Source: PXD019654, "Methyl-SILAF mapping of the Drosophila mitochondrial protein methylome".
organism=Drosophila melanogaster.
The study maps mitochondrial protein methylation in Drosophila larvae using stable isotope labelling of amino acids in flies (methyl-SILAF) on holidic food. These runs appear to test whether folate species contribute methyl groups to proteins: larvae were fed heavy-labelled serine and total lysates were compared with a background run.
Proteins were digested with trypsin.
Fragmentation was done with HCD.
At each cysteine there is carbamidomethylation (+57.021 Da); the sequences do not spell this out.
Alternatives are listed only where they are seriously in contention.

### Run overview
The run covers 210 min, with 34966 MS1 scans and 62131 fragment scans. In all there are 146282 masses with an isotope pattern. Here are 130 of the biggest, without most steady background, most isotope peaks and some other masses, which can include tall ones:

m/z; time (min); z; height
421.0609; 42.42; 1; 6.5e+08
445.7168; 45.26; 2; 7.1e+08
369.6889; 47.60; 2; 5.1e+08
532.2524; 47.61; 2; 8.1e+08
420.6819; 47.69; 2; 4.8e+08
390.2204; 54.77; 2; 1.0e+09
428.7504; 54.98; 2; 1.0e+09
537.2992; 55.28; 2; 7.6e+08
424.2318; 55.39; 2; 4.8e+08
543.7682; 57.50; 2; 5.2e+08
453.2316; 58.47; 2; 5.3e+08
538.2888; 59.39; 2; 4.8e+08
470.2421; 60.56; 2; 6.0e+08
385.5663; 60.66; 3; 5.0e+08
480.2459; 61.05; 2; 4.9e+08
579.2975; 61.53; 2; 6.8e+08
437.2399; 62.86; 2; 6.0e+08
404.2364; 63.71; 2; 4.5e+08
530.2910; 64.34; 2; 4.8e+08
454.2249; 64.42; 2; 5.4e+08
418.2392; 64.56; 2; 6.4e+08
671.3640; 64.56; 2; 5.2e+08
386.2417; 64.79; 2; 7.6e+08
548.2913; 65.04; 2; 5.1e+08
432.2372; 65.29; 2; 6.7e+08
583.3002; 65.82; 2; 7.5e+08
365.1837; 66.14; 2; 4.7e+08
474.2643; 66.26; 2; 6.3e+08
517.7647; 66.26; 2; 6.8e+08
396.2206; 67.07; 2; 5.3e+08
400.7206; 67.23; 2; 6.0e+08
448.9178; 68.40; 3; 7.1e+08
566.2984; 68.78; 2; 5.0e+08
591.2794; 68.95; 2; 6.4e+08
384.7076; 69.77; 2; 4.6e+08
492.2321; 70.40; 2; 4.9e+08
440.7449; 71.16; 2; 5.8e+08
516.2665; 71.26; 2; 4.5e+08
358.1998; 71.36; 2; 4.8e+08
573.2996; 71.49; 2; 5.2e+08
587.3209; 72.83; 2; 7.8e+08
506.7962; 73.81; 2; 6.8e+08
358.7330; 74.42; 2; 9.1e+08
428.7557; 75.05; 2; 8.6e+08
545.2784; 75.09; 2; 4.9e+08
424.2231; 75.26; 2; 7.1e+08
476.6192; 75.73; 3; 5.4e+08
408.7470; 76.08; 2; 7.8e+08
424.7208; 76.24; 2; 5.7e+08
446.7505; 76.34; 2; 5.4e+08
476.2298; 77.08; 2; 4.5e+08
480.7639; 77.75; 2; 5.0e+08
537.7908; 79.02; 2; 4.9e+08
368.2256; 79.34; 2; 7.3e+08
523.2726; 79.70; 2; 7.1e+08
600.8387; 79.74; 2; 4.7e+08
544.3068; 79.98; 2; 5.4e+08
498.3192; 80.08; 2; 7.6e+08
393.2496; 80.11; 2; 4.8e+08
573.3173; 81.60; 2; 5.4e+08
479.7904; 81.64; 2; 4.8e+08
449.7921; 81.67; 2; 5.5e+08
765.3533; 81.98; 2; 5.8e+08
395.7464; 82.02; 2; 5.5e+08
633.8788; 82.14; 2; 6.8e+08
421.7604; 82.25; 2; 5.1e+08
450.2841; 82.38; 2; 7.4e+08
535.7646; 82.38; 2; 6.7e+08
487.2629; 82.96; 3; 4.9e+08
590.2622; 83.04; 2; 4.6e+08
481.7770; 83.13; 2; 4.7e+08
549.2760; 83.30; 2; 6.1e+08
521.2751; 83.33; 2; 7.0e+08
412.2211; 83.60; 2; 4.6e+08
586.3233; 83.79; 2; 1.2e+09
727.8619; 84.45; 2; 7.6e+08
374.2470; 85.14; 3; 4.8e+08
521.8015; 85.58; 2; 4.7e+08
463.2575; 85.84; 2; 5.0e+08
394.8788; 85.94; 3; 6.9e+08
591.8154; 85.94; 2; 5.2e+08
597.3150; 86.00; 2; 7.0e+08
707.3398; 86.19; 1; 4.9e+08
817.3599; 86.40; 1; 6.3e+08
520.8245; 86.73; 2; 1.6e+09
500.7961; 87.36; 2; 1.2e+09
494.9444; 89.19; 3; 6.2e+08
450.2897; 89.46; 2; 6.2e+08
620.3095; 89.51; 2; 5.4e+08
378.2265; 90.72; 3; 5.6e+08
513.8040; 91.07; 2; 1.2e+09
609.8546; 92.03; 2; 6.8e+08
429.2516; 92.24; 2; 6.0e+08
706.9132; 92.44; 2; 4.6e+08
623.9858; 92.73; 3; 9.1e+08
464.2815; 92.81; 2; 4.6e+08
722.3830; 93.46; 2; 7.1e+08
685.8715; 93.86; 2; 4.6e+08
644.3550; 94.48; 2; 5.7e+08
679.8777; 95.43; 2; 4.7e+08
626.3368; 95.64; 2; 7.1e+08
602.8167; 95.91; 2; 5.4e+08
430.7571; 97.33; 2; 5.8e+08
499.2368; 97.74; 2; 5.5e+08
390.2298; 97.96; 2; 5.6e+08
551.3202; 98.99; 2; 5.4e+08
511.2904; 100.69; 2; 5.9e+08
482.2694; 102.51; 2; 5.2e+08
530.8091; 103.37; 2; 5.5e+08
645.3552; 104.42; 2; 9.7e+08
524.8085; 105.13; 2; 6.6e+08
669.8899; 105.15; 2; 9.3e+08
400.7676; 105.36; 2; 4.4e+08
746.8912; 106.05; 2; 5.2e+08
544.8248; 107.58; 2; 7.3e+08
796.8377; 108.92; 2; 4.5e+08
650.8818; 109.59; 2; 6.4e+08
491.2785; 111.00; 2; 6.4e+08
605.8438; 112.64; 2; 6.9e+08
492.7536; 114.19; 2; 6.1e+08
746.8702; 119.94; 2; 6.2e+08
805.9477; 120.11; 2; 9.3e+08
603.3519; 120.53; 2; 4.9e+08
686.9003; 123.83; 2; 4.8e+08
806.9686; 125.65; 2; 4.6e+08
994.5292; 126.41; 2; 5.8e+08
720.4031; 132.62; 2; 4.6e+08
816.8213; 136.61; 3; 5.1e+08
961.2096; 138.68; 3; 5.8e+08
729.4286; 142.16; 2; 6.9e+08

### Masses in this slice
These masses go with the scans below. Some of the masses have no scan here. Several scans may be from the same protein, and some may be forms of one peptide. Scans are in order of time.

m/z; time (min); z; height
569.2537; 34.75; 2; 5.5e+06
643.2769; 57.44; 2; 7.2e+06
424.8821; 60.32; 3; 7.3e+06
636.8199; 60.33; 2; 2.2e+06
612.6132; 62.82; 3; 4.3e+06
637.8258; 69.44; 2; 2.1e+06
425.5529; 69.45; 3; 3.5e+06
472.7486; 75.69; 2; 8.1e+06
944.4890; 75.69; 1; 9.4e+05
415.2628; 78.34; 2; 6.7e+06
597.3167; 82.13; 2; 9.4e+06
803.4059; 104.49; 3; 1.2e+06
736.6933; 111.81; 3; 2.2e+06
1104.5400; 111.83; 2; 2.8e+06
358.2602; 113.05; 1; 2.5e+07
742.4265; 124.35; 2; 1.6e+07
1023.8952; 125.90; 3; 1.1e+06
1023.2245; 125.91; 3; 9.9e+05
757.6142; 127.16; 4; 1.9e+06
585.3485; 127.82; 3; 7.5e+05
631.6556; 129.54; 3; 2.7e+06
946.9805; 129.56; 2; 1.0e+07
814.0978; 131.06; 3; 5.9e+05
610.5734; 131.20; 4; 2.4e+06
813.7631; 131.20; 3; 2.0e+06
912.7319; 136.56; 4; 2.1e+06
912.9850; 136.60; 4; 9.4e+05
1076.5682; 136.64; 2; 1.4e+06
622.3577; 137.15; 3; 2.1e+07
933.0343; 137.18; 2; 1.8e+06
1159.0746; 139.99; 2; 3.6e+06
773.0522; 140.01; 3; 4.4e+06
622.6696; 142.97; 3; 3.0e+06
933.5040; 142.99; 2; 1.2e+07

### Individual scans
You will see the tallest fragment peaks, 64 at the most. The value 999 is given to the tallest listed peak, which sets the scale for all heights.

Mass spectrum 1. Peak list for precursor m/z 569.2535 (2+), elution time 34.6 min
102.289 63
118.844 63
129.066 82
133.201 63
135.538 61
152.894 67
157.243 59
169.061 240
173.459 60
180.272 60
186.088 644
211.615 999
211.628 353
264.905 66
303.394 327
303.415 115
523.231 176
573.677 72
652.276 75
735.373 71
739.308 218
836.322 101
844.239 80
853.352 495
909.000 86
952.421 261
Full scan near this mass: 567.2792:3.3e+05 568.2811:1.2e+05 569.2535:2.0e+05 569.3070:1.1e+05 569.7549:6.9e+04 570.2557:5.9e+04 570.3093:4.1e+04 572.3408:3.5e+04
Assignments:
m/z 169.061: b2-NH3
m/z 186.088: b2
m/z 523.231: y4
m/z 652.276: y5
m/z 739.308: y6
m/z 836.322: y7-NH3
m/z 853.352: y7
m/z 952.421: y8
Rank 1: GQVNSESTCR
Estimated confidence: 99%
Source protein: Protein MIX23 (Ccdc58, Q9VW41)

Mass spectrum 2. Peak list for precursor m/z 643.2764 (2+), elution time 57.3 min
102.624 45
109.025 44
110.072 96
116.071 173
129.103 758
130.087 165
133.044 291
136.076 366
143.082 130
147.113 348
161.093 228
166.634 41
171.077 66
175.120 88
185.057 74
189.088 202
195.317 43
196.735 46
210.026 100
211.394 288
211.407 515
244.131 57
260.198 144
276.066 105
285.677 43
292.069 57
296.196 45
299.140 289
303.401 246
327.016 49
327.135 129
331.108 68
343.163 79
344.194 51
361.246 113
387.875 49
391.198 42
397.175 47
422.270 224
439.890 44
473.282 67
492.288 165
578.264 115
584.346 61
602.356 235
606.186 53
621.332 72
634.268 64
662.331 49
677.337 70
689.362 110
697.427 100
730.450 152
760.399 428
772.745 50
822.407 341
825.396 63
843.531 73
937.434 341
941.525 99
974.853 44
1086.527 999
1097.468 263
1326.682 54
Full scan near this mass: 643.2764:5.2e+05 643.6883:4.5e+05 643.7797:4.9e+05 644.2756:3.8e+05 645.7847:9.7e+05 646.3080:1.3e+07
Assignments:
m/z 129.103: y1-H2O
m/z 130.087: y1-NH3
m/z 133.044: Imm-C(cam)
m/z 147.113: y1
m/z 161.093: a2
m/z 171.077: b2-H2O
m/z 189.088: b2
m/z 260.198: y2
m/z 331.108: b3-H2O
m/z 361.246: y3
m/z 492.288: y4
m/z 621.332: y5
m/z 634.268: prec-H2O++
m/z 822.407: y7
m/z 937.434: y8
m/z 1097.468: y9
Rank 1: STCDSNEMTIK
Estimated confidence: 99%
Source protein: Enolase (Eno, P15007)

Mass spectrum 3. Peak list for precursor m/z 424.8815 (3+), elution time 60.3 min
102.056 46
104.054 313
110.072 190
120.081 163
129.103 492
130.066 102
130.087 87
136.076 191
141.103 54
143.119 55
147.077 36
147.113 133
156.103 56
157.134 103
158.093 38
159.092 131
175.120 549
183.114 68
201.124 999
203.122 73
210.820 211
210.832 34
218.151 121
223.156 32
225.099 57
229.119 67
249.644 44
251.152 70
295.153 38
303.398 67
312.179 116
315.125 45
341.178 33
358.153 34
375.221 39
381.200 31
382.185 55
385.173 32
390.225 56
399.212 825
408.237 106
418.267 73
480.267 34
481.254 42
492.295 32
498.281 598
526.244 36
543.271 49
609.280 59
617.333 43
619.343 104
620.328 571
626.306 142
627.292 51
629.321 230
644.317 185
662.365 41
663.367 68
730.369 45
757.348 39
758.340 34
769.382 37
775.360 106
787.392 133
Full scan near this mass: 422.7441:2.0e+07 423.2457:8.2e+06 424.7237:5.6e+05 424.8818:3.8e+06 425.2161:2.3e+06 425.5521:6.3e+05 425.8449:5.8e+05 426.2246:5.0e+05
Assignments:
m/z 104.054: Imm-M
m/z 110.072: Imm-H
m/z 158.093: y1-NH3
m/z 159.092: Imm-W
m/z 175.120: y1
m/z 225.099: int(SH)
m/z 249.644: y4++
m/z 295.153: y2-NH3
m/z 312.179: y2
m/z 358.153: int(NGW)
m/z 381.200: y3-H2O
m/z 382.185: y3-NH3
m/z 399.212: y3
m/z 480.267: y4-H2O
m/z 481.254: y4-NH3
m/z 498.281: y4
m/z 526.244: b5-NH3
m/z 543.271: b5
m/z 626.306: b6-H2O
m/z 627.292: b6-NH3
m/z 629.321: y5
m/z 644.317: b6
m/z 730.369: y6
m/z 757.348: b7-H2O
m/z 769.382: y7-H2O
m/z 775.360: b7
m/z 787.392: y7
Rank 1: KNGWGTMVSHR
Estimated confidence: 99%
Source protein: Enolase (Eno, P15007)

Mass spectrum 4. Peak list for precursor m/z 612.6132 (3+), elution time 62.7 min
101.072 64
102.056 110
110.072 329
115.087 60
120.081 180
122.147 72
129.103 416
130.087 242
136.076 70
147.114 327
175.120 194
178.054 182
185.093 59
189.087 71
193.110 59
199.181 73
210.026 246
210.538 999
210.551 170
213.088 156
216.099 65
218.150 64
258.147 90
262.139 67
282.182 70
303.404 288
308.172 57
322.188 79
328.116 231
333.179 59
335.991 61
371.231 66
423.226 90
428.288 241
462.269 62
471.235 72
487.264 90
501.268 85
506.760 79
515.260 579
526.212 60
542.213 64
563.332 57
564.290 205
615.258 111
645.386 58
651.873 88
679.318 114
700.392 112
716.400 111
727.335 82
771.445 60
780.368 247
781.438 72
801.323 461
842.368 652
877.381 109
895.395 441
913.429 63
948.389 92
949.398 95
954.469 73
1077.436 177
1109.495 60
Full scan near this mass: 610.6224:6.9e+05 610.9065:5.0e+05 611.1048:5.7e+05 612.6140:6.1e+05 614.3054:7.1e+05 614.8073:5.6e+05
Assignments:
m/z 101.072: Imm-Q
m/z 102.056: Imm-E
m/z 120.081: Imm-F
m/z 175.120: y1
m/z 322.188: y2
m/z 328.116: int(PDD)
m/z 487.264: a4
m/z 515.260: b4
m/z 542.213: int(PDDVD)
m/z 564.290: y4
m/z 679.318: y5
m/z 727.335: b6
m/z 780.368: y6
m/z 842.368: b7
m/z 877.381: y7-H2O
m/z 895.395: y7
m/z 1109.495: y9
Rank 1: RETQPDDVDTDNQFR
Estimated confidence: 99%
Source protein: Protein MIX23 (Ccdc58, Q9VW41)

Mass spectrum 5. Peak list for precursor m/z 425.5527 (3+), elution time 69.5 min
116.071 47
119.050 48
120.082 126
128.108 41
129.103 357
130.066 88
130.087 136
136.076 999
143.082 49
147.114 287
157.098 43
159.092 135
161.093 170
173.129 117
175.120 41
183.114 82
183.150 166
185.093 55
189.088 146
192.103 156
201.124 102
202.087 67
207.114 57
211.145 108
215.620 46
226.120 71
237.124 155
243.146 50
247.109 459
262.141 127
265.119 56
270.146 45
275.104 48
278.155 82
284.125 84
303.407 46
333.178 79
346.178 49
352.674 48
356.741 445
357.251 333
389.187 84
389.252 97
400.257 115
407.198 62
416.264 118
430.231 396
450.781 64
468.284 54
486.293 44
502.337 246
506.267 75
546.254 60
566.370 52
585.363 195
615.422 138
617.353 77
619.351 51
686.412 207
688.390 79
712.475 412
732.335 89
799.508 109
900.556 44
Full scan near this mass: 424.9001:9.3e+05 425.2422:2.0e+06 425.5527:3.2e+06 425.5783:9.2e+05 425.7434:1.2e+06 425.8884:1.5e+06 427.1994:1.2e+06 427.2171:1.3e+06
Assignments:
m/z 129.103: y1-H2O
m/z 130.087: y1-NH3
m/z 147.114: y1
m/z 159.092: Imm-W
m/z 215.620: y4++
m/z 262.141: y2
m/z 265.119: b5-NH3++
m/z 333.178: y3
m/z 430.231: y4
m/z 546.254: b5
m/z 732.335: b6
Rank 1: SDKSQWLPADK
Estimated confidence: 99%
Source protein: Enolase (Eno, P15007)

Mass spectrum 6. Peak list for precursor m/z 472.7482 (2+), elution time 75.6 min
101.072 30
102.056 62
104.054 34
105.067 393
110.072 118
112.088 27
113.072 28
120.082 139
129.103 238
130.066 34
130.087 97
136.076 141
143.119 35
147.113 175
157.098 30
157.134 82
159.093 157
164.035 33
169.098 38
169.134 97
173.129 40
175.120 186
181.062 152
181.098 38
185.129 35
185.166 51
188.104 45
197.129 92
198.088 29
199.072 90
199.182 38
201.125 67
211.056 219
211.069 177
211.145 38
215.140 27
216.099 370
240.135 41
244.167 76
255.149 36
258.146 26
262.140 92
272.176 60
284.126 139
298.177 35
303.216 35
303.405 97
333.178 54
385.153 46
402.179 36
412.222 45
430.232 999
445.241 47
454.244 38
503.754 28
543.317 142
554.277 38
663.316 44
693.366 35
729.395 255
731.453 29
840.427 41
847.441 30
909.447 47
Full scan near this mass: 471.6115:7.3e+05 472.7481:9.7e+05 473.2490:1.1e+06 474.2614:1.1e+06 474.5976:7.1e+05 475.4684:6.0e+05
Compared with scan 5, this peptide measures about 330.15 Da lighter. The peaks in common include that scan's y1, y2, y3 and y4. Shifted by that mass: that scan's b5 to 216.099 (b2 here), b6 to 402.179 (b3 here).
Assignments:
m/z 101.072: Imm-Q
m/z 129.103: y1-H2O
m/z 130.087: y1-NH3
m/z 147.113: y1
m/z 159.093: Imm-W
m/z 169.098: int(PA)
m/z 188.104: a2
m/z 198.088: b2-H2O
m/z 199.072: b2-NH3
m/z 211.145: int(LP)
m/z 216.099: b2
m/z 262.140: y2
m/z 284.126: int(PAD)
m/z 333.178: y3
m/z 385.153: b3-NH3
m/z 402.179: b3
m/z 412.222: y4-H2O
m/z 430.232: y4
m/z 543.317: y5
m/z 729.395: y6
m/z 840.427: y7-NH3
Rank 1: SQWLPADK
Estimated confidence: 99%
Source protein: Enolase (Eno, P15007)

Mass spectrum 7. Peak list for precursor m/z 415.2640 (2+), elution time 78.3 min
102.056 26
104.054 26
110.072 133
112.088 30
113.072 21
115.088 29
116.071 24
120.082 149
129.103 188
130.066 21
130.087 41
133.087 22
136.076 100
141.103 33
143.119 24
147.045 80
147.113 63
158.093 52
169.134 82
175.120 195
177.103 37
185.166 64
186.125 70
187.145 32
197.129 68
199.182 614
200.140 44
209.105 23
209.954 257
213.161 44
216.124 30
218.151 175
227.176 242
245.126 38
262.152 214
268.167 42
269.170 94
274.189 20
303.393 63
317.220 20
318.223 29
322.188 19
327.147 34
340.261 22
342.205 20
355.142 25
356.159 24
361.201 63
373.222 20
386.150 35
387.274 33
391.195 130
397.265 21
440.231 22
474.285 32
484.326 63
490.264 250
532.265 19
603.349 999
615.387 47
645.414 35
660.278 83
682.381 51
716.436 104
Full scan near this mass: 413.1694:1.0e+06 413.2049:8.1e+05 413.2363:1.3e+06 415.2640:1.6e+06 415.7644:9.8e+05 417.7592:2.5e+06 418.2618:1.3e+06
Assignments: -
Rank 1: not identified

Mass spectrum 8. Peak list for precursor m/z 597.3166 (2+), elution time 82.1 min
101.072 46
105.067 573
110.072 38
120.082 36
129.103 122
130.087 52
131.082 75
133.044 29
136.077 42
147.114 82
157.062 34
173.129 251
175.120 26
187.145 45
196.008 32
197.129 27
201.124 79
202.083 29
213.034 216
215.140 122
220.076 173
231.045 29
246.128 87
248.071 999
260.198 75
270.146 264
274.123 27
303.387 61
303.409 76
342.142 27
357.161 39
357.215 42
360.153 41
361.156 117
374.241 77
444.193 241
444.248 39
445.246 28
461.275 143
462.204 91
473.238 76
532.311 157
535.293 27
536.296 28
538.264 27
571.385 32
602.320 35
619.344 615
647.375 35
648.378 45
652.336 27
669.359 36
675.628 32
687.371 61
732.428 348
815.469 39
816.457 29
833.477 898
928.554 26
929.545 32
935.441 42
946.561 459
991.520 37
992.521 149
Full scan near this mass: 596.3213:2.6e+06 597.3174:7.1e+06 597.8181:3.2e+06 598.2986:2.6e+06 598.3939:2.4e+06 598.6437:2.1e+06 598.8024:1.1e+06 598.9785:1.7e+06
Assignments:
m/z 129.103: y1-H2O
m/z 130.087: y1-NH3
m/z 133.044: Imm-C(cam)
m/z 147.114: y1
m/z 173.129: int(IS-CO)
m/z 187.145: int(IT-CO)
m/z 197.129: int(IT-H2O)
m/z 201.124: int(IS)
m/z 202.083: int(SN)
m/z 215.140: int(IT)
m/z 220.076: a2
m/z 246.128: int(CI-CO)
m/z 248.071: b2
m/z 260.198: y2
m/z 274.123: int(CI)
m/z 357.215: y3-NH3
m/z 360.153: int(SASN)
m/z 361.156: b3
m/z 374.241: y3
m/z 444.193: b4-H2O
m/z 444.248: y4-NH3
m/z 461.275: y4
m/z 462.204: b4
m/z 532.311: y5
m/z 602.320: y6-NH3
m/z 619.344: y6
m/z 732.428: y7
m/z 815.469: y8-H2O
m/z 816.457: y8-NH3
m/z 833.477: y8
m/z 928.554: y9-H2O
m/z 946.561: y9
Rank 1: SCITISASNLK
Estimated confidence: 99%
Source protein: Protein MIX23 (Ccdc58, Q9VW41)

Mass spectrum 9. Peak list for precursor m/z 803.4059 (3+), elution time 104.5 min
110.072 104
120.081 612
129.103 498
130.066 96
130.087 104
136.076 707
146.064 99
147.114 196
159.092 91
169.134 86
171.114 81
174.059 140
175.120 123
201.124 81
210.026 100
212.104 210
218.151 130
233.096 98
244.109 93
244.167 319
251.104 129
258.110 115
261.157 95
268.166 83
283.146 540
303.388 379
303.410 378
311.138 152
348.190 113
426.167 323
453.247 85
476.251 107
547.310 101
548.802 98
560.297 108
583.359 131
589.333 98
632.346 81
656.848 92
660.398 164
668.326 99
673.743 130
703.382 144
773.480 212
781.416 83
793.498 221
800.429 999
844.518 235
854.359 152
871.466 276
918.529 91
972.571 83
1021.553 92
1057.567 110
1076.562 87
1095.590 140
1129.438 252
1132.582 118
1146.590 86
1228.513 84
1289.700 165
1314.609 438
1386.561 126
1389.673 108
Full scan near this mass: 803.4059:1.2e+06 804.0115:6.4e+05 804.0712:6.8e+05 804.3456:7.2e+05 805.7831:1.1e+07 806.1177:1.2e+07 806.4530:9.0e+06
Assignments:
m/z 120.081: Imm-F
m/z 129.103: y1-H2O
m/z 130.087: y1-NH3
m/z 147.114: y1
m/z 261.157: y2
m/z 348.190: y3
m/z 453.247: int(PNIQ)
m/z 476.251: y4
m/z 589.333: y5
m/z 632.346: b6
m/z 703.382: b7
m/z 800.429: y7
m/z 871.466: y8
m/z 1132.582: y11
m/z 1146.590: b12
m/z 1389.673: b15
Rank 1: AKFGLDATAVGDEGGFAPNIQSNK via the M+1 peak
Estimated confidence: 99%
Source protein: Enolase (Eno, P15007)

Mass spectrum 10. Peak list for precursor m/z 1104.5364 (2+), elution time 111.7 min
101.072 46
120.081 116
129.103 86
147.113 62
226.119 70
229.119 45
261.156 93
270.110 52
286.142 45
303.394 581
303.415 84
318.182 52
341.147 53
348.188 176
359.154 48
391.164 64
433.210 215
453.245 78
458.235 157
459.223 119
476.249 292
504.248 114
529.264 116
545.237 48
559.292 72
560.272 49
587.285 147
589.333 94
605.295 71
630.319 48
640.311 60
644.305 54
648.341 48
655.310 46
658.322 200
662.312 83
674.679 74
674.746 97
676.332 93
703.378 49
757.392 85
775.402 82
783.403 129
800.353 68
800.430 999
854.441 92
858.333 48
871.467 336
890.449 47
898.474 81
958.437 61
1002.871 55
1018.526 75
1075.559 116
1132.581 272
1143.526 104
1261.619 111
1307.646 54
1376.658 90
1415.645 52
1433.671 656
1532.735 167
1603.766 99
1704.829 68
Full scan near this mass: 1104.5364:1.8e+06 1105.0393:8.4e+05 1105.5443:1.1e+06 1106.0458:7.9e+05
Assignments:
m/z 101.072: Imm-Q
m/z 120.081: Imm-F
m/z 129.103: y1-H2O
m/z 147.113: y1
m/z 229.119: int(LD)
m/z 261.156: y2
m/z 286.142: int(GLD)
m/z 318.182: b3
m/z 348.188: y3
m/z 391.164: int(EGGF)
m/z 433.210: b4
m/z 453.245: int(PNIQ)
m/z 458.235: y4-H2O
m/z 459.223: y4-NH3
m/z 476.249: y4
m/z 504.248: b5
m/z 587.285: b6-H2O
m/z 589.333: y5
m/z 605.295: b6
m/z 648.341: a7
m/z 658.322: b7-H2O
m/z 676.332: b7
m/z 703.378: y6
m/z 757.392: b8-H2O
m/z 775.402: b8
m/z 783.403: y7-NH3
m/z 800.430: y7
m/z 854.441: y8-NH3
m/z 871.467: y8
m/z 1018.526: y9
m/z 1075.559: y10
m/z 1132.581: y11
m/z 1261.619: y12
m/z 1376.658: y13
m/z 1433.671: y14
m/z 1532.735: y15
m/z 1603.766: y16
m/z 1704.829: y17
Rank 1: FGLDATAVGDEGGFAPNIQSNK
Estimated confidence: 99%
Source protein: Enolase (Eno, P15007)

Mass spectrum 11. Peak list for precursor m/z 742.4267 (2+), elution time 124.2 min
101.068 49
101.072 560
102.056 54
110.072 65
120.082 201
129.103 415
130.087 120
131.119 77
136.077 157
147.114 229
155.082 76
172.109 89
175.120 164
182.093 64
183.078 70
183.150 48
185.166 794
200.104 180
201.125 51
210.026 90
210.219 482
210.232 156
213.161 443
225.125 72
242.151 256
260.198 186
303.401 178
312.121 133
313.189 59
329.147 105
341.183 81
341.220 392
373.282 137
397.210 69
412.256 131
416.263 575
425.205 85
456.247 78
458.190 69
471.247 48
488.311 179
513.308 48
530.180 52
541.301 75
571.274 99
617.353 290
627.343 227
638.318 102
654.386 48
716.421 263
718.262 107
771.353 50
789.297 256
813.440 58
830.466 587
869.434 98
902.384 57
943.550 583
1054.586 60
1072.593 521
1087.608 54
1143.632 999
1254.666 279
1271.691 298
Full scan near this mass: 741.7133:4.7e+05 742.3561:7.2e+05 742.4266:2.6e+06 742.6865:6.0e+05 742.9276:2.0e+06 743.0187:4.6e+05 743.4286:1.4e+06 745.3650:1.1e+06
Assignments:
m/z 101.072: Imm-Q
m/z 102.056: Imm-E
m/z 129.103: y1-H2O
m/z 130.087: y1-NH3
m/z 147.114: y1
m/z 172.109: int(QA-CO)
m/z 185.166: a2
m/z 200.104: int(QA)
m/z 213.161: b2
m/z 242.151: int(LQ)
m/z 260.198: y2
m/z 313.189: int(LQA)
m/z 329.147: int(QAE)
m/z 341.220: b3
m/z 373.282: y3
m/z 412.256: b4
m/z 456.247: int(ELNV)
m/z 458.190: int(NVED)
m/z 471.247: int(EDII)
m/z 488.311: y4
m/z 513.308: a5
m/z 541.301: b5
m/z 617.353: y5
m/z 627.343: y11-H2O++
m/z 654.386: b6
m/z 716.421: y6
m/z 813.440: y7-NH3
m/z 830.466: y7
m/z 943.550: y8
m/z 1054.586: y9-H2O
m/z 1072.593: y9
m/z 1143.632: y10
m/z 1254.666: y11-NH3
m/z 1271.691: y11
Rank 1: VLQAELNVEDIIK
Estimated confidence: 99%
Source protein: Protein MIX23 (Ccdc58, Q9VW41)

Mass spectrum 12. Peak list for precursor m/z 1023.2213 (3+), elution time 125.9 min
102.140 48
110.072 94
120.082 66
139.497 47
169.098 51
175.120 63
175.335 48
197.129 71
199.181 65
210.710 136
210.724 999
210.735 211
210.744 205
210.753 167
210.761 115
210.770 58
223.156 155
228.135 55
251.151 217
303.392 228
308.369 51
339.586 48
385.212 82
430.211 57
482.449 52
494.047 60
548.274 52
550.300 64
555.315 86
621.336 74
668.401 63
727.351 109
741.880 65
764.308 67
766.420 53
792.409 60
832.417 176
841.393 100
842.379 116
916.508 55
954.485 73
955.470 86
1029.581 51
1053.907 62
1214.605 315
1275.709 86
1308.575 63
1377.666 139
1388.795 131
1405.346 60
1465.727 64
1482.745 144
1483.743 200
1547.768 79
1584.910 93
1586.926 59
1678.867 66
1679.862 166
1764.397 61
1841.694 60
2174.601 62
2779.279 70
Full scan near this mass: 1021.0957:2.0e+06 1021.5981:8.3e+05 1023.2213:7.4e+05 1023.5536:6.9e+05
Assignments:
m/z 110.072: Imm-H
m/z 120.082: Imm-F
m/z 223.156: a2
m/z 251.151: b2
m/z 385.212: int(VIN(deam)G)
m/z 430.211: int(PAFN)
m/z 550.300: b5
m/z 621.336: b6
m/z 727.351: y8
m/z 792.409: b8
m/z 842.379: y9
m/z 955.470: y10
m/z 1275.709: b12
m/z 1388.795: b13
m/z 1465.727: y15-H2O
m/z 1483.743: y15
m/z 1584.910: b15
m/z 1679.862: y17
Rank 1: HIADLAGNKEIILPVPAFNVIN(deam)GGSHAGNK
Estimated confidence: 55%
Lower-ranked matches: HIADLAGNKEIILPVPAFNVINGGSHAGNK via the M+1 peak, probability 15%; HIADLAGNKEIILPVPAFN(deam)VINGGSHAGNK, probability 5%; another sequence or form, probability 25%
Source protein: Enolase (Eno, P15007), if the peptide is right

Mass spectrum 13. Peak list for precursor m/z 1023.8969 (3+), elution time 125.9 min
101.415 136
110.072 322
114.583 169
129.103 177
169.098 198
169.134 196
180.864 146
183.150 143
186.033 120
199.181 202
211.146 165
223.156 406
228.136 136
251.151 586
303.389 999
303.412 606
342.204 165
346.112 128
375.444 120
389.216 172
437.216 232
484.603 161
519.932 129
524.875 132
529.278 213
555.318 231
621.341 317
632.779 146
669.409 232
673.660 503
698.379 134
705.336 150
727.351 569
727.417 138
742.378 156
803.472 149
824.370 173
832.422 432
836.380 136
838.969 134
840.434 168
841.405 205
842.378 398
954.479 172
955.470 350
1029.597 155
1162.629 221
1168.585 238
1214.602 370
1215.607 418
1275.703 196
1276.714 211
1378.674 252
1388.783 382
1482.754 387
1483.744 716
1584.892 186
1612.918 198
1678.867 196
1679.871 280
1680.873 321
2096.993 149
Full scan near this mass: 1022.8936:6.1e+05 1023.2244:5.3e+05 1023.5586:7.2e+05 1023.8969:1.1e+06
Assignments:
m/z 110.072: Imm-H
m/z 129.103: y1-H2O
m/z 223.156: a2
m/z 251.151: b2
m/z 389.216: y4
m/z 437.216: b4
m/z 529.278: int(PAFNV)
m/z 621.341: b6
m/z 727.351: y8
m/z 742.378: y15++
m/z 824.370: y9-H2O
m/z 840.434: y17++
m/z 842.378: y9
m/z 955.470: y10
m/z 1162.629: b11
m/z 1168.585: y12
m/z 1275.703: b12
m/z 1276.714: b12 13C
m/z 1388.783: b13
m/z 1483.744: y15
m/z 1584.892: b15
m/z 1679.871: y17
m/z 1680.873: y17 13C
Rank 1: HIADLAGNKEIILPVPAFNVIN(deam)GGSHAGNK via the M+2 peak
Estimated confidence: 85%
Lower-ranked matches: another sequence or form, probability 15%
Source protein: Enolase (Eno, P15007)

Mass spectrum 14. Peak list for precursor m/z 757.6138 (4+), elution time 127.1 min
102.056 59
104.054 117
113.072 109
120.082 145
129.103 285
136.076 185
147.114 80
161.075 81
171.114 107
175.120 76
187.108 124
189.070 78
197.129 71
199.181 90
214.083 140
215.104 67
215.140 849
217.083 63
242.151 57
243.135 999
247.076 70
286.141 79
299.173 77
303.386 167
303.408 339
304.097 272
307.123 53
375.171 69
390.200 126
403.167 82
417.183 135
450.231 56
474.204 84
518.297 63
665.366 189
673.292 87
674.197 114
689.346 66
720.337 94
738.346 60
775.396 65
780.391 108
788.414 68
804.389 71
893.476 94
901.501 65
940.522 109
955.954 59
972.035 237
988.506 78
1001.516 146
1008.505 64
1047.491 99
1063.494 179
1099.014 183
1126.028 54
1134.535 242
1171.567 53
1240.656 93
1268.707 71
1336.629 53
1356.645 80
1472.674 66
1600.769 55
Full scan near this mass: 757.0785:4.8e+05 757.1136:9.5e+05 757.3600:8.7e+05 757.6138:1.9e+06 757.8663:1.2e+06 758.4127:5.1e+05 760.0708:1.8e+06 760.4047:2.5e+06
Assignments:
m/z 102.056: Imm-E
m/z 104.054: Imm-M
m/z 120.082: Imm-F
m/z 129.103: y1-H2O
m/z 136.076: Imm-Y
m/z 147.114: y1
m/z 161.075: int(GM-CO)
m/z 171.114: int(IG)
m/z 187.108: int(DV-CO)
m/z 189.070: int(GM)
m/z 215.104: int(DV)
m/z 215.140: a2
m/z 217.083: int(SE)
m/z 242.151: int(VAA)
m/z 243.135: b2
m/z 247.076: int(MD)
m/z 286.141: int(DVA)
m/z 304.097: int(GMD)
m/z 390.200: y3
m/z 403.167: int(GMDV)
m/z 417.183: int(IGMD)
m/z 518.297: y4
m/z 665.366: y5
m/z 780.391: y6
m/z 893.476: y7
m/z 1008.505: y8
m/z 1063.494: y17++
m/z 1099.014: y18++
m/z 1126.028: y19-NH3++
m/z 1134.535: y19++
m/z 1171.567: y9
m/z 1356.645: y11
Rank 1: IEIGMDVAASEFYKDGQYDLDFKNEK via the M+2 peak
Estimated confidence: 99%
Source protein: Enolase (Eno, P15007)

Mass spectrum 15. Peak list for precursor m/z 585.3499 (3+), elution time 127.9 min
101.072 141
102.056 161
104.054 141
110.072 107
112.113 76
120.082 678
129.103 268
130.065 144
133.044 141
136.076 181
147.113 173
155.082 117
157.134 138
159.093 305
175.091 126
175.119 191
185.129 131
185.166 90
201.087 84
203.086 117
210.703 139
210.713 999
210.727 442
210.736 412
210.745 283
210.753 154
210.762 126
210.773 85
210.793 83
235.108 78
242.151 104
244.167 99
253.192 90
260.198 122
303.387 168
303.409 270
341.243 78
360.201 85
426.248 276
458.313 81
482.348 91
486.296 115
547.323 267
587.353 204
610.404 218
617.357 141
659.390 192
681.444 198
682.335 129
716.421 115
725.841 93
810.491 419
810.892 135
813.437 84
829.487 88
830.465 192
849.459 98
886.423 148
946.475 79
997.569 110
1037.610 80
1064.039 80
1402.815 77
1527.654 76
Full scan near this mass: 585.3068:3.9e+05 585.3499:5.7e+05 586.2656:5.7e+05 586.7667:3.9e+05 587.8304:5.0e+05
Assignments:
m/z 101.072: Imm-Q
m/z 102.056: Imm-E
m/z 129.103: y1-H2O
m/z 147.113: y1
m/z 260.198: y2
m/z 482.348: b4
m/z 547.323: y14+++
m/z 610.404: b5
m/z 617.357: y5
m/z 681.444: b6
m/z 716.421: y6
m/z 810.491: b7
m/z 813.437: y7-NH3
m/z 830.465: y7
m/z 1037.610: b9
Rank 1: LRVLQAELNVEDIIK via the M+1 peak
Estimated confidence: 99%
Source protein: Protein MIX23 (Ccdc58, Q9VW41)

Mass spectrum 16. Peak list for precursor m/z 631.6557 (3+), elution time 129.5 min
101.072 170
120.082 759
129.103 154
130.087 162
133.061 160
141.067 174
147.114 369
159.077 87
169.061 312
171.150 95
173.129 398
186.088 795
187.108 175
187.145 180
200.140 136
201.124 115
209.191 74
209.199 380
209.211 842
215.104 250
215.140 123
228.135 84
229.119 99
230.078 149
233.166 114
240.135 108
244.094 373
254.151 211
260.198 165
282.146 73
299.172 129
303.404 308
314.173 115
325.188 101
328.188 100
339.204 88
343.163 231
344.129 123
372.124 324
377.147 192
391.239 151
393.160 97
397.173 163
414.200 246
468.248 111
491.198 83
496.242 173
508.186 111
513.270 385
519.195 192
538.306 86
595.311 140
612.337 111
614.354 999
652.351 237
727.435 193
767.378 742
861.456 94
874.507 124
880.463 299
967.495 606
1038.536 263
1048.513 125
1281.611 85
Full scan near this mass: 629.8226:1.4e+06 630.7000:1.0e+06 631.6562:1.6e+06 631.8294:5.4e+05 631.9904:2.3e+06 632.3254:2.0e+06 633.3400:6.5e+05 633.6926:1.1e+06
Assignments:
m/z 101.072: Imm-Q
m/z 120.082: Imm-F
m/z 129.103: y1-H2O
m/z 130.087: y1-NH3
m/z 141.067: int(AS-H2O)
m/z 147.114: y1
m/z 159.077: int(AS)
m/z 169.061: b2-NH3
m/z 173.129: int(SI-CO)
m/z 186.088: b2
m/z 187.108: int(DV-CO)
m/z 200.140: int(NL-CO)
m/z 201.124: int(SI)
m/z 215.104: int(DV)
m/z 228.135: int(NL)
m/z 229.119: int(LD)
m/z 230.078: int(DN)
m/z 244.094: int(DQ)
m/z 260.198: y2
m/z 282.146: b3-NH3
m/z 299.172: b3
m/z 314.173: int(DVV)
m/z 328.188: int(LDV)
m/z 343.163: int(NLD)
m/z 377.147: int(DNF)
m/z 391.239: y3
m/z 393.160: int(NFM)
m/z 397.173: b4-NH3
m/z 414.200: b4
m/z 496.242: b5-NH3
m/z 508.186: int(DNFM)
m/z 513.270: b5
m/z 538.306: y4
m/z 595.311: b6-NH3
m/z 612.337: b6
m/z 652.351: y5
m/z 767.378: y6
m/z 880.463: y7
m/z 967.495: y8
m/z 1038.536: y9
m/z 1281.611: y11
Rank 1: ANLDVVDQASIDNFMIK
Estimated confidence: 99%
Source protein: Enolase (Eno, P15007)

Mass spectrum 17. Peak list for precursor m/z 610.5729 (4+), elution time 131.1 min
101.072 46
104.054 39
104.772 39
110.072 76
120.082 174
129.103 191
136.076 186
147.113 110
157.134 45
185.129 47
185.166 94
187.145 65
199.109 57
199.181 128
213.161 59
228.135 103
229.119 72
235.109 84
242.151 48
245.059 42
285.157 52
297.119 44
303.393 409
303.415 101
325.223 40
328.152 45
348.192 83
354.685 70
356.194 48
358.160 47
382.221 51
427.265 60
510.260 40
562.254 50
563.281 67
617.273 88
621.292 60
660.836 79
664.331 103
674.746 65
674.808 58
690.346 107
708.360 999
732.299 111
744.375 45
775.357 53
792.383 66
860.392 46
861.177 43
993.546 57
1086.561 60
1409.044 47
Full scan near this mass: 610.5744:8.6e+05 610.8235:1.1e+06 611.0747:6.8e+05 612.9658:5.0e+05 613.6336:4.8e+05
Assignments:
m/z 104.054: Imm-M
m/z 120.082: Imm-F
m/z 129.103: y1-H2O
m/z 136.076: Imm-Y
m/z 147.113: y1
m/z 157.134: int(AL-CO)
m/z 185.129: int(AL)
m/z 199.109: int(PT)
m/z 228.135: int(LN)
m/z 235.109: int(YA)
m/z 328.152: int(PTE)
m/z 348.192: int(IYA)
m/z 354.685: y6++
m/z 510.260: y4
m/z 562.254: int(PTESF)
m/z 617.273: b5
m/z 660.836: b11++
m/z 690.346: y6-H2O
m/z 708.360: y6
m/z 732.299: b6
m/z 860.392: b7
m/z 1086.561: b9
Rank 1: MRDVDDKIIYALNALPTESFK
Estimated confidence: 90%
Source protein: Protein MIX23 (Ccdc58, Q9VW41)
Another precursor seems to contribute: NGIALLIDEVQTGGGSTGK (3+), giving b3 285.157, b4 356.194, y7 563.281, y8 664.331, y9 792.383

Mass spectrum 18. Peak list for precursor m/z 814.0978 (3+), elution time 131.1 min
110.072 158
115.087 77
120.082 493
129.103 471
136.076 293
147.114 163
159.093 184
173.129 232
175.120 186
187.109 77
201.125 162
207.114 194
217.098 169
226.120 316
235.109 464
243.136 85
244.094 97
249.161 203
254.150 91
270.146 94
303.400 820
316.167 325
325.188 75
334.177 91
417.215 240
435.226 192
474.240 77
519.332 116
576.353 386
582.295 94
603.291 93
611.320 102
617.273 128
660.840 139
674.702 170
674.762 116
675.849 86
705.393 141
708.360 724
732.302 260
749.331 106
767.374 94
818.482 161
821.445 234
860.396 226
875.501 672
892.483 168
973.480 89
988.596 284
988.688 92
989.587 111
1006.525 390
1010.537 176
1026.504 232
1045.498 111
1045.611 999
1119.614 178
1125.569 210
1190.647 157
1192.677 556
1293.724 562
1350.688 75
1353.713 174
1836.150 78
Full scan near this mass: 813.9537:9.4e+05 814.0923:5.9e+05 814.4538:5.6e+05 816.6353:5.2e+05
Assignments:
m/z 120.082: Imm-F
m/z 129.103: y1-H2O
m/z 136.076: Imm-Y
m/z 147.114: y1
m/z 617.273: b5
m/z 660.840: b11++
m/z 708.360: y6
m/z 732.302: b6
m/z 821.445: y7
m/z 860.396: b7
m/z 892.483: y8
m/z 973.480: b8
m/z 1006.525: y9
m/z 1010.537: y18-NH3++
m/z 1119.614: y10
m/z 1190.647: y11
m/z 1353.713: y12
Rank 1: MRDVDDKIIYALNALPTESFK via the M+1 peak
Estimated confidence: 99%
Source protein: Protein MIX23 (Ccdc58, Q9VW41)

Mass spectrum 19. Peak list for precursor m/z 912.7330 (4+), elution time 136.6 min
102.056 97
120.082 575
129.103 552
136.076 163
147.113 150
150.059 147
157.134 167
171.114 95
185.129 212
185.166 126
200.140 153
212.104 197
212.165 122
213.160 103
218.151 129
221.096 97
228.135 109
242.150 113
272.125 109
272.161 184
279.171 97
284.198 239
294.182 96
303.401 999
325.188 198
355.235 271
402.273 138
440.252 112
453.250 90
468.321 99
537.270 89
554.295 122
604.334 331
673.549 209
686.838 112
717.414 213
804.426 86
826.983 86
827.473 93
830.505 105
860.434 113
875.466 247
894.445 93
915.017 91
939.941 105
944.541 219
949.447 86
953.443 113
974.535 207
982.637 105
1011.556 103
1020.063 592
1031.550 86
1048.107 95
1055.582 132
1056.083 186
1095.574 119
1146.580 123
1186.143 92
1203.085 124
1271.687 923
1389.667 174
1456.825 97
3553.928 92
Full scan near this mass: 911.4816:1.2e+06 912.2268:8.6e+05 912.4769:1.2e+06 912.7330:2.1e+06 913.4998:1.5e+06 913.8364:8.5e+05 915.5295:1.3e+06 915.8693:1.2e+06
Assignments:
m/z 102.056: Imm-E
m/z 120.082: Imm-F
m/z 129.103: y1-H2O
m/z 147.113: y1
m/z 200.140: b2
m/z 218.151: y2
m/z 228.135: int(AVG)
m/z 272.125: int(VGD)
m/z 272.161: int(TAV)
m/z 325.188: int(PNI)
m/z 402.273: y4
m/z 453.250: int(PNIQ)
m/z 604.334: y6
m/z 717.414: y7
m/z 804.426: b8
m/z 830.505: y8
m/z 875.466: b9
m/z 944.541: y9
m/z 974.535: b10
m/z 1011.556: y19-NH3++
m/z 1020.063: y19++
m/z 1031.550: b11
m/z 1055.582: y20++
m/z 1056.083: y20++ 13C
m/z 1146.580: b12
m/z 1186.143: y23++
m/z 1389.667: b15
Rank 1: AKFGLDATAVGDEGGFAPNIQSNKEALNLISDAIAK via the M+2 peak
Estimated confidence: 90%
Source protein: Enolase (Eno, P15007)

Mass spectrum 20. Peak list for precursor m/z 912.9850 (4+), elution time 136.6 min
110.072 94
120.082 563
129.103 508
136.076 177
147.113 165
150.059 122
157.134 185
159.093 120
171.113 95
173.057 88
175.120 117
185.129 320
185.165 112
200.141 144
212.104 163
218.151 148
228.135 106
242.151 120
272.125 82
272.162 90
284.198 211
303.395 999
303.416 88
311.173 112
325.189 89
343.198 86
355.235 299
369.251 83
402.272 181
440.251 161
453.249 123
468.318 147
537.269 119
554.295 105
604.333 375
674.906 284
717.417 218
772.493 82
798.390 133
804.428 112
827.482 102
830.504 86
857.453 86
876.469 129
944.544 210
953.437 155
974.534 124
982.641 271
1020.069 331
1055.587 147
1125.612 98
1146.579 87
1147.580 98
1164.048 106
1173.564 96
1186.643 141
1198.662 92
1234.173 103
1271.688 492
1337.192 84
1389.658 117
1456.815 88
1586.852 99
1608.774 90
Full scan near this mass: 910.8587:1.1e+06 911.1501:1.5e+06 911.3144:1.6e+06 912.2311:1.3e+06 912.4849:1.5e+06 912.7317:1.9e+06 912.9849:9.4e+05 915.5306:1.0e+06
Assignments:
m/z 120.082: Imm-F
m/z 129.103: y1-H2O
m/z 147.113: y1
m/z 200.141: b2
m/z 218.151: y2
m/z 228.135: int(AVG)
m/z 272.125: int(VGD)
m/z 272.162: int(TAV)
m/z 325.189: int(PNI)
m/z 343.198: int(ATAV)
m/z 402.272: y4
m/z 453.249: int(PNIQ)
m/z 604.333: y6
m/z 717.417: y7
m/z 804.428: b8
m/z 830.504: y8
m/z 857.453: b9-H2O
m/z 944.544: y9
m/z 974.534: b10
m/z 1020.069: y19++
m/z 1055.587: y20++
m/z 1146.579: b12
m/z 1147.580: b12 13C
m/z 1389.658: b15
Rank 1: AKFGLDATAVGDEGGFAPNIQSNKEALNLISDAIAK via the M+3 peak
Estimated confidence: 90%
Source protein: Enolase (Eno, P15007)

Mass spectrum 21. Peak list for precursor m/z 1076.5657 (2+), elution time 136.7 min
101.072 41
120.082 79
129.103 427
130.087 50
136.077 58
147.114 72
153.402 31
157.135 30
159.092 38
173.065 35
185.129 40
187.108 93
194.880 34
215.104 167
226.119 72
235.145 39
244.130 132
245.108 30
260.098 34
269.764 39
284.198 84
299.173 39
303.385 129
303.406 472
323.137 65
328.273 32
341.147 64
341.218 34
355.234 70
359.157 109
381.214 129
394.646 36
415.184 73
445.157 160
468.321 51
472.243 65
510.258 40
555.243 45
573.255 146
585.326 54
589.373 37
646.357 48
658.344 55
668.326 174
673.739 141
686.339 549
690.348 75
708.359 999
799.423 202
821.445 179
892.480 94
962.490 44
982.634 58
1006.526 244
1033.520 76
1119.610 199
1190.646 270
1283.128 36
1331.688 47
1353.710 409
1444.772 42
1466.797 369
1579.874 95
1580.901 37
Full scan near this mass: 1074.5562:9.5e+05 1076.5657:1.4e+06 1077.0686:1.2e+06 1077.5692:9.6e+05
Relative to scan 17, this peptide measures about 287.15 Da lighter. Shared peaks include that scan's y1, y4 and y6. Shifted by that mass: that scan's b6 to 445.157 (b4 here), b7 to 573.255 (b5 here), b9 to 799.423 (b7 here).
Assignments:
m/z 120.082: Imm-F
m/z 129.103: y1-H2O
m/z 130.087: y1-NH3
m/z 136.077: Imm-Y
m/z 147.114: y1
m/z 157.135: int(AL-CO)
m/z 185.129: int(AL)
m/z 187.108: a2
m/z 215.104: b2
m/z 244.130: int(DK)
m/z 299.173: int(ALN)
m/z 359.157: int(DDK)
m/z 381.214: y3
m/z 415.184: int(PTES)
m/z 445.157: b4
m/z 472.243: int(DDKI)
m/z 510.258: y4
m/z 555.243: b5-H2O
m/z 573.255: b5
m/z 658.344: a6
m/z 668.326: b6-H2O
m/z 686.339: b6
m/z 690.348: y6-H2O
m/z 708.359: y6
m/z 799.423: b7
m/z 821.445: y7
m/z 892.480: y8
m/z 962.490: b8
m/z 1006.526: y9
m/z 1033.520: b9
m/z 1119.610: y10
m/z 1190.646: y11
m/z 1331.688: b12
m/z 1353.710: y12
m/z 1444.772: b13
m/z 1466.797: y13
m/z 1579.874: y14
Rank 1: DVDDKIIYALNALPTESFK
Estimated confidence: 99%
Source protein: Protein MIX23 (Ccdc58, Q9VW41)

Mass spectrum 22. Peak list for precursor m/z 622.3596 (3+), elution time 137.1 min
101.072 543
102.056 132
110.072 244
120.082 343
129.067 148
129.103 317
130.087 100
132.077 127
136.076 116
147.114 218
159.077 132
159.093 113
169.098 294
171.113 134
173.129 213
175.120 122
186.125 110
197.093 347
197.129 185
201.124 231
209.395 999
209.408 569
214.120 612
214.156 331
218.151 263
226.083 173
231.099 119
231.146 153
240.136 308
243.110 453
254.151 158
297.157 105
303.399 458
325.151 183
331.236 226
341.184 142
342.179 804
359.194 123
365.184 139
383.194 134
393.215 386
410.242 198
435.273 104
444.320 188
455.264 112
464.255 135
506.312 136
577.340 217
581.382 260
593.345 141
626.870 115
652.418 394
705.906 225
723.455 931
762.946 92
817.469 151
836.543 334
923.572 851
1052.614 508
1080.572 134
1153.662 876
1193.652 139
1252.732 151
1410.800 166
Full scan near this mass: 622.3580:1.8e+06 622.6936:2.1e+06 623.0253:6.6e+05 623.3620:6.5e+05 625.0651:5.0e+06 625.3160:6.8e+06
Assignments:
m/z 101.072: Imm-Q
m/z 102.056: Imm-E
m/z 110.072: Imm-H
m/z 129.103: y1-H2O
m/z 130.087: y1-NH3
m/z 147.114: y1
m/z 159.077: int(GT)
m/z 171.113: int(IG)
m/z 186.125: a2
m/z 197.093: b2-NH3
m/z 201.124: y2-NH3
m/z 214.120: b2
m/z 218.151: y2
m/z 231.099: int(TE)
m/z 243.110: int(NQ)
m/z 325.151: b3-NH3
m/z 331.236: y3
m/z 342.179: b3
m/z 359.194: int(GTVT)
m/z 435.273: int(AHLL)
m/z 444.320: y4
m/z 455.264: b4
m/z 577.340: y11++
m/z 581.382: y5
m/z 626.870: y12++
m/z 652.418: y6
m/z 705.906: y14++
m/z 723.455: y7
m/z 817.469: y16-H2O++
m/z 836.543: y8
m/z 923.572: y9
m/z 1052.614: y10
m/z 1153.662: y11
m/z 1252.732: y12
m/z 1410.800: y14
Rank 1: VNQIGTVTESIAAHLLAK
Estimated confidence: 99%
Source protein: Enolase (Eno, P15007)

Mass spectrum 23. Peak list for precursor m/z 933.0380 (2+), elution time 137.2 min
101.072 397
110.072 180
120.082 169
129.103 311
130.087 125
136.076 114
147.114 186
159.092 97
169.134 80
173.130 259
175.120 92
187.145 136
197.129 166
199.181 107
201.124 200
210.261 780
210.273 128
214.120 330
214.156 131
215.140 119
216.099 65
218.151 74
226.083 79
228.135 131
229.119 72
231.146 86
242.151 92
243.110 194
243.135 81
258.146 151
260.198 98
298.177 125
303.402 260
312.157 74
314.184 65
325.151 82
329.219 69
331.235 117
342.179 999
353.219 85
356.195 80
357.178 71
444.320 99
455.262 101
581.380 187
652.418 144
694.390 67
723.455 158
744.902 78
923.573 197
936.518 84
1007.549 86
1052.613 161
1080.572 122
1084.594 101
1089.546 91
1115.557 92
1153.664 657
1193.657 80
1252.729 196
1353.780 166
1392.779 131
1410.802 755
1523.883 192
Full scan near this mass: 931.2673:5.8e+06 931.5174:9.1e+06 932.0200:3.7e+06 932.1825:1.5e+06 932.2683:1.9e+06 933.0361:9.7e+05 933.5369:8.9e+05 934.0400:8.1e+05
The same neutral mass as scan 22, in a different charge state and at about the same time. Shared peaks include that scan's y5, y6, y7, y9, y10, y11, y12 and y14.
Assignments:
m/z 101.072: Imm-Q
m/z 110.072: Imm-H
m/z 129.103: y1-H2O
m/z 130.087: y1-NH3
m/z 147.114: y1
m/z 201.124: y2-NH3
m/z 214.120: b2
m/z 214.156: int(QI-CO)
m/z 218.151: y2
m/z 242.151: int(QI)
m/z 243.110: int(NQ)
m/z 258.146: int(GTV)
m/z 314.184: a3
m/z 325.151: b3-NH3
m/z 331.235: y3
m/z 342.179: b3
m/z 356.195: int(NQI)
m/z 444.320: y4
m/z 455.262: b4
m/z 581.380: y5
m/z 652.418: y6
m/z 694.390: b7-H2O
m/z 723.455: y7
m/z 923.573: y9
m/z 1052.613: y10
m/z 1153.664: y11
m/z 1252.729: y12
m/z 1353.780: y13
m/z 1392.779: y14-H2O
m/z 1410.802: y14
m/z 1523.883: y15
Rank 1: VNQIGTVTESIAAHLLAK
Estimated confidence: 90%
Source protein: Enolase (Eno, P15007)

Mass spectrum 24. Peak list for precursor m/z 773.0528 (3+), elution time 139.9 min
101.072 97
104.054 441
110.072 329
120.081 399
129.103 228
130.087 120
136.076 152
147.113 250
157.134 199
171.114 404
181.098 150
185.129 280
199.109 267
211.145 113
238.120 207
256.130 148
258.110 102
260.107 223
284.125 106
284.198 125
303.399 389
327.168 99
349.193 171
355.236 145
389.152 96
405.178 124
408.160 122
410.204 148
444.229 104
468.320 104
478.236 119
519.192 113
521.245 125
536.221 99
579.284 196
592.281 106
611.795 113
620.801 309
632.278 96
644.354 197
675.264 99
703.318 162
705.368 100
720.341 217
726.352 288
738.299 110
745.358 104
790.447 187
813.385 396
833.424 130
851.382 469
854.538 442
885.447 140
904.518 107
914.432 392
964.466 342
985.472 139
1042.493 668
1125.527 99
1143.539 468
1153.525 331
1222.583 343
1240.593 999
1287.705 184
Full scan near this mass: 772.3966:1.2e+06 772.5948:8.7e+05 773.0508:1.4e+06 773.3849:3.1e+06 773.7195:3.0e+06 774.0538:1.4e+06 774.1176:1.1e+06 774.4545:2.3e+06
Assignments:
m/z 101.072: Imm-Q
m/z 104.054: Imm-M
m/z 120.081: Imm-F
m/z 129.103: y1-H2O
m/z 130.087: y1-NH3
m/z 147.113: y1
m/z 157.134: a2
m/z 171.114: int(PT-CO)
m/z 181.098: int(PT-H2O)
m/z 185.129: b2
m/z 199.109: int(PT)
m/z 211.145: int(LP)
m/z 238.120: int(PTG-H2O)
m/z 256.130: int(PTG)
m/z 258.110: int(QE)
m/z 260.107: int(MQ)
m/z 327.168: int(PTGA)
m/z 349.193: y3
m/z 389.152: int(MQE)
m/z 405.178: int(QEF)
m/z 408.160: int(EFM)
m/z 444.229: b4
m/z 478.236: y4
m/z 521.245: int(EFMI)
m/z 536.221: int(MQEF)
m/z 579.284: y5
m/z 611.795: y12-H2O++
m/z 620.801: y12++
m/z 703.318: b6-NH3
m/z 720.341: b6
m/z 726.352: y6
m/z 813.385: y7
m/z 851.382: b7
m/z 914.432: y8
m/z 964.466: b8
m/z 985.472: y9
m/z 1042.493: y10
m/z 1125.527: y11-H2O
m/z 1143.539: y11
m/z 1222.583: y12-H2O
m/z 1240.593: y12
Rank 1: LAMQEFMILPTGATSFTEAMK
Estimated confidence: 99%
Source protein: Enolase (Eno, P15007)

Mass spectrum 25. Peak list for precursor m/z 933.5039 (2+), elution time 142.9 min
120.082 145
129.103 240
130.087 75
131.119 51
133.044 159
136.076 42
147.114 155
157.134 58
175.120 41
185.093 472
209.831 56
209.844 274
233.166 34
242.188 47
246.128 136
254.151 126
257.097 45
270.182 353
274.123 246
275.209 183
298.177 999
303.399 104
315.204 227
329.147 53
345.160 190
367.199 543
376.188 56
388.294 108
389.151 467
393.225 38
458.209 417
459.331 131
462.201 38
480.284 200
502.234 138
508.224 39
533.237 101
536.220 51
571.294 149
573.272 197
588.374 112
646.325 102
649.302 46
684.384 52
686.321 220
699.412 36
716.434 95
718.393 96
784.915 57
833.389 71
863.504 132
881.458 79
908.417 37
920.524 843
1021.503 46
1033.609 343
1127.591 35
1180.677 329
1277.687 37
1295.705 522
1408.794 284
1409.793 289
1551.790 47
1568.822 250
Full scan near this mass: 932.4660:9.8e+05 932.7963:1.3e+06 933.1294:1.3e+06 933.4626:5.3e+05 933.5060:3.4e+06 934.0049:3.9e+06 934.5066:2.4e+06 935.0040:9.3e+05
Assignments:
m/z 120.082: Imm-F
m/z 129.103: y1-H2O
m/z 130.087: y1-NH3
m/z 133.044: Imm-C(cam)
m/z 147.114: y1
m/z 185.093: b2
m/z 242.188: int(LK)
m/z 246.128: int(LC-CO)
m/z 270.182: a3
m/z 274.123: int(LC)
m/z 275.209: y2
m/z 298.177: b3
m/z 329.147: int(QEA)
m/z 345.160: int(ALC)
m/z 376.188: int(LDF)
m/z 388.294: y3
m/z 389.151: int(CLD)
m/z 458.209: b4
m/z 459.331: y4
m/z 462.201: int(GFQE)
m/z 502.234: int(LCLD)
m/z 536.220: int(CLDF)
m/z 571.294: b5
m/z 588.374: y5
m/z 686.321: b6
m/z 699.412: y6-NH3
m/z 716.434: y6
m/z 784.915: y13++
m/z 833.389: b7
m/z 863.504: y7
m/z 920.524: y8
m/z 1033.609: y9
m/z 1180.677: y10
m/z 1277.687: y11-H2O
m/z 1295.705: y11
m/z 1408.794: y12
m/z 1409.793: y12 13C
m/z 1551.790: y13-NH3
m/z 1568.822: y13
Rank 1: (ac)-AALCLDFLGFQEALKK
Estimated confidence: 99%
Source protein: Protein MIX23 (Ccdc58, Q9VW41)

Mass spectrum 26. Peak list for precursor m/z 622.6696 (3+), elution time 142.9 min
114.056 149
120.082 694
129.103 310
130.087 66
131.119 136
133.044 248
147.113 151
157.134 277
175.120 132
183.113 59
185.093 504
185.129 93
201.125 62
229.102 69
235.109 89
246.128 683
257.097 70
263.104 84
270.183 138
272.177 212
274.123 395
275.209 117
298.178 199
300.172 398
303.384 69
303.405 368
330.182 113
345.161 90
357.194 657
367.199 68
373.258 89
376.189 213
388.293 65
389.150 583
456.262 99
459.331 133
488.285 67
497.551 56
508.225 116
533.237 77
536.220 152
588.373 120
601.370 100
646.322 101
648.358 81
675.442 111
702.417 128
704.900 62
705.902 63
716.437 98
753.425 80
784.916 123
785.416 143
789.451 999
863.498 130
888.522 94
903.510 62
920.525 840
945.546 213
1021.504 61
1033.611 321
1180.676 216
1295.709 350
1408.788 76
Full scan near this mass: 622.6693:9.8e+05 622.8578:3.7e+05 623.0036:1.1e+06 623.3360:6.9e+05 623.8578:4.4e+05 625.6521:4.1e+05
Same neutral mass as scan 25, in a different charge state and at about the same time. The peaks in common include scan 25's y6, y7, y8, y9, y10, y11, y12 and y13++.
Assignments:
m/z 114.056: b1
m/z 120.082: Imm-F
m/z 129.103: y1-H2O
m/z 130.087: y1-NH3
m/z 133.044: Imm-C(cam)
m/z 147.113: y1
m/z 185.093: b2
m/z 270.183: a3
m/z 275.209: y2
m/z 298.178: b3
m/z 345.161: int(ALC)
m/z 376.189: int(LDF)
m/z 388.293: y3
m/z 389.150: int(CLD)
m/z 459.331: y4
m/z 536.220: int(CLDF)
m/z 588.373: y5
m/z 648.358: y11++
m/z 704.900: y12++
m/z 716.437: y6
m/z 784.916: y13++
m/z 785.416: y13++ 13C
m/z 863.498: y7
m/z 920.525: y8
m/z 1033.611: y9
m/z 1180.676: y10
m/z 1295.709: y11
m/z 1408.788: y12
Rank 1: (ac)-AALCLDFLGFQEALKK
Estimated confidence: 99%
Source protein: Protein MIX23 (Ccdc58, Q9VW41)

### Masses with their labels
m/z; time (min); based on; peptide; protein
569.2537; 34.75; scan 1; GQVNSESTCR; Ccdc58
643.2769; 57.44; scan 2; STCDSNEMTIK; Eno
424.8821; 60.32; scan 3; KNGWGTMVSHR; Eno
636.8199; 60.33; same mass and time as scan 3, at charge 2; KNGWGTMVSHR; Eno
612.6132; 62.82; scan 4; RETQPDDVDTDNQFR; Ccdc58
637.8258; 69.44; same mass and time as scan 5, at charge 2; SDKSQWLPADK; Eno
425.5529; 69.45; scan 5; SDKSQWLPADK; Eno
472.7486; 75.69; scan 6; SQWLPADK; Eno
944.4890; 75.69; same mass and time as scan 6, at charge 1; SQWLPADK; Eno
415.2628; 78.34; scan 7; unlabelled; -
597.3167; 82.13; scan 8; SCITISASNLK; Ccdc58
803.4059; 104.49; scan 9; AKFGLDATAVGDEGGFAPNIQSNK via the M+1 peak; Eno
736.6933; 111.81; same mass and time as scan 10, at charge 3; FGLDATAVGDEGGFAPNIQSNK; Eno
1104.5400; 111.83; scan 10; FGLDATAVGDEGGFAPNIQSNK; Eno
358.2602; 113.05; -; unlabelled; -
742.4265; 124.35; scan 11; VLQAELNVEDIIK; Ccdc58
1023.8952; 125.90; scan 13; HIADLAGNKEIILPVPAFNVIN(deam)GGSHAGNK via the M+2 peak; Eno
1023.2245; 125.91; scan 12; HIADLAGNKEIILPVPAFNVIN(deam)GGSHAGNK (uncertain); Eno, if the peptide is right
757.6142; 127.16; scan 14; IEIGMDVAASEFYKDGQYDLDFKNEK via the M+2 peak; Eno
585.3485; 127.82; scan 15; LRVLQAELNVEDIIK via the M+1 peak; Ccdc58
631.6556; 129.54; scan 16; ANLDVVDQASIDNFMIK; Eno
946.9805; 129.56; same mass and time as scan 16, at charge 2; ANLDVVDQASIDNFMIK; Eno
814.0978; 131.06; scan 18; MRDVDDKIIYALNALPTESFK via the M+1 peak; Ccdc58
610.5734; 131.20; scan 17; MRDVDDKIIYALNALPTESFK; Ccdc58
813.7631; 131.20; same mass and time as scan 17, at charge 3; MRDVDDKIIYALNALPTESFK; Ccdc58
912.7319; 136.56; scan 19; AKFGLDATAVGDEGGFAPNIQSNKEALNLISDAIAK via the M+2 peak; Eno
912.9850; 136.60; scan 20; AKFGLDATAVGDEGGFAPNIQSNKEALNLISDAIAK via the M+3 peak; Eno
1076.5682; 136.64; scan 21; DVDDKIIYALNALPTESFK; Ccdc58
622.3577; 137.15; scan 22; VNQIGTVTESIAAHLLAK; Eno
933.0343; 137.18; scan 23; VNQIGTVTESIAAHLLAK; Eno
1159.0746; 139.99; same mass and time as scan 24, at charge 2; LAMQEFMILPTGATSFTEAMK; Eno
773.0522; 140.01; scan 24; LAMQEFMILPTGATSFTEAMK; Eno
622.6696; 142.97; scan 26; (ac)-AALCLDFLGFQEALKK; Ccdc58
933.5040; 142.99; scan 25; (ac)-AALCLDFLGFQEALKK; Ccdc58

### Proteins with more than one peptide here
- Scans 1, 4, 8, 11, 15, 17, 18, 21, 25 and 26: 8 peptides of Protein MIX23 (Ccdc58, Q9VW41). These scans cover residues 2-48, 67-77, 83-97 and 103-117 of its 136 residues.
- Scans 2, 3, 5, 6, 9, 10, 13, 14, 16, 19, 20, 22, 23 and 24: 12 peptides of Enolase (Eno, P15007). These scans cover residues 61-71, 147-163, 200-250, 265-300, 307-343 and 412-440 of its 500 residues. Scan 12 may belong here too.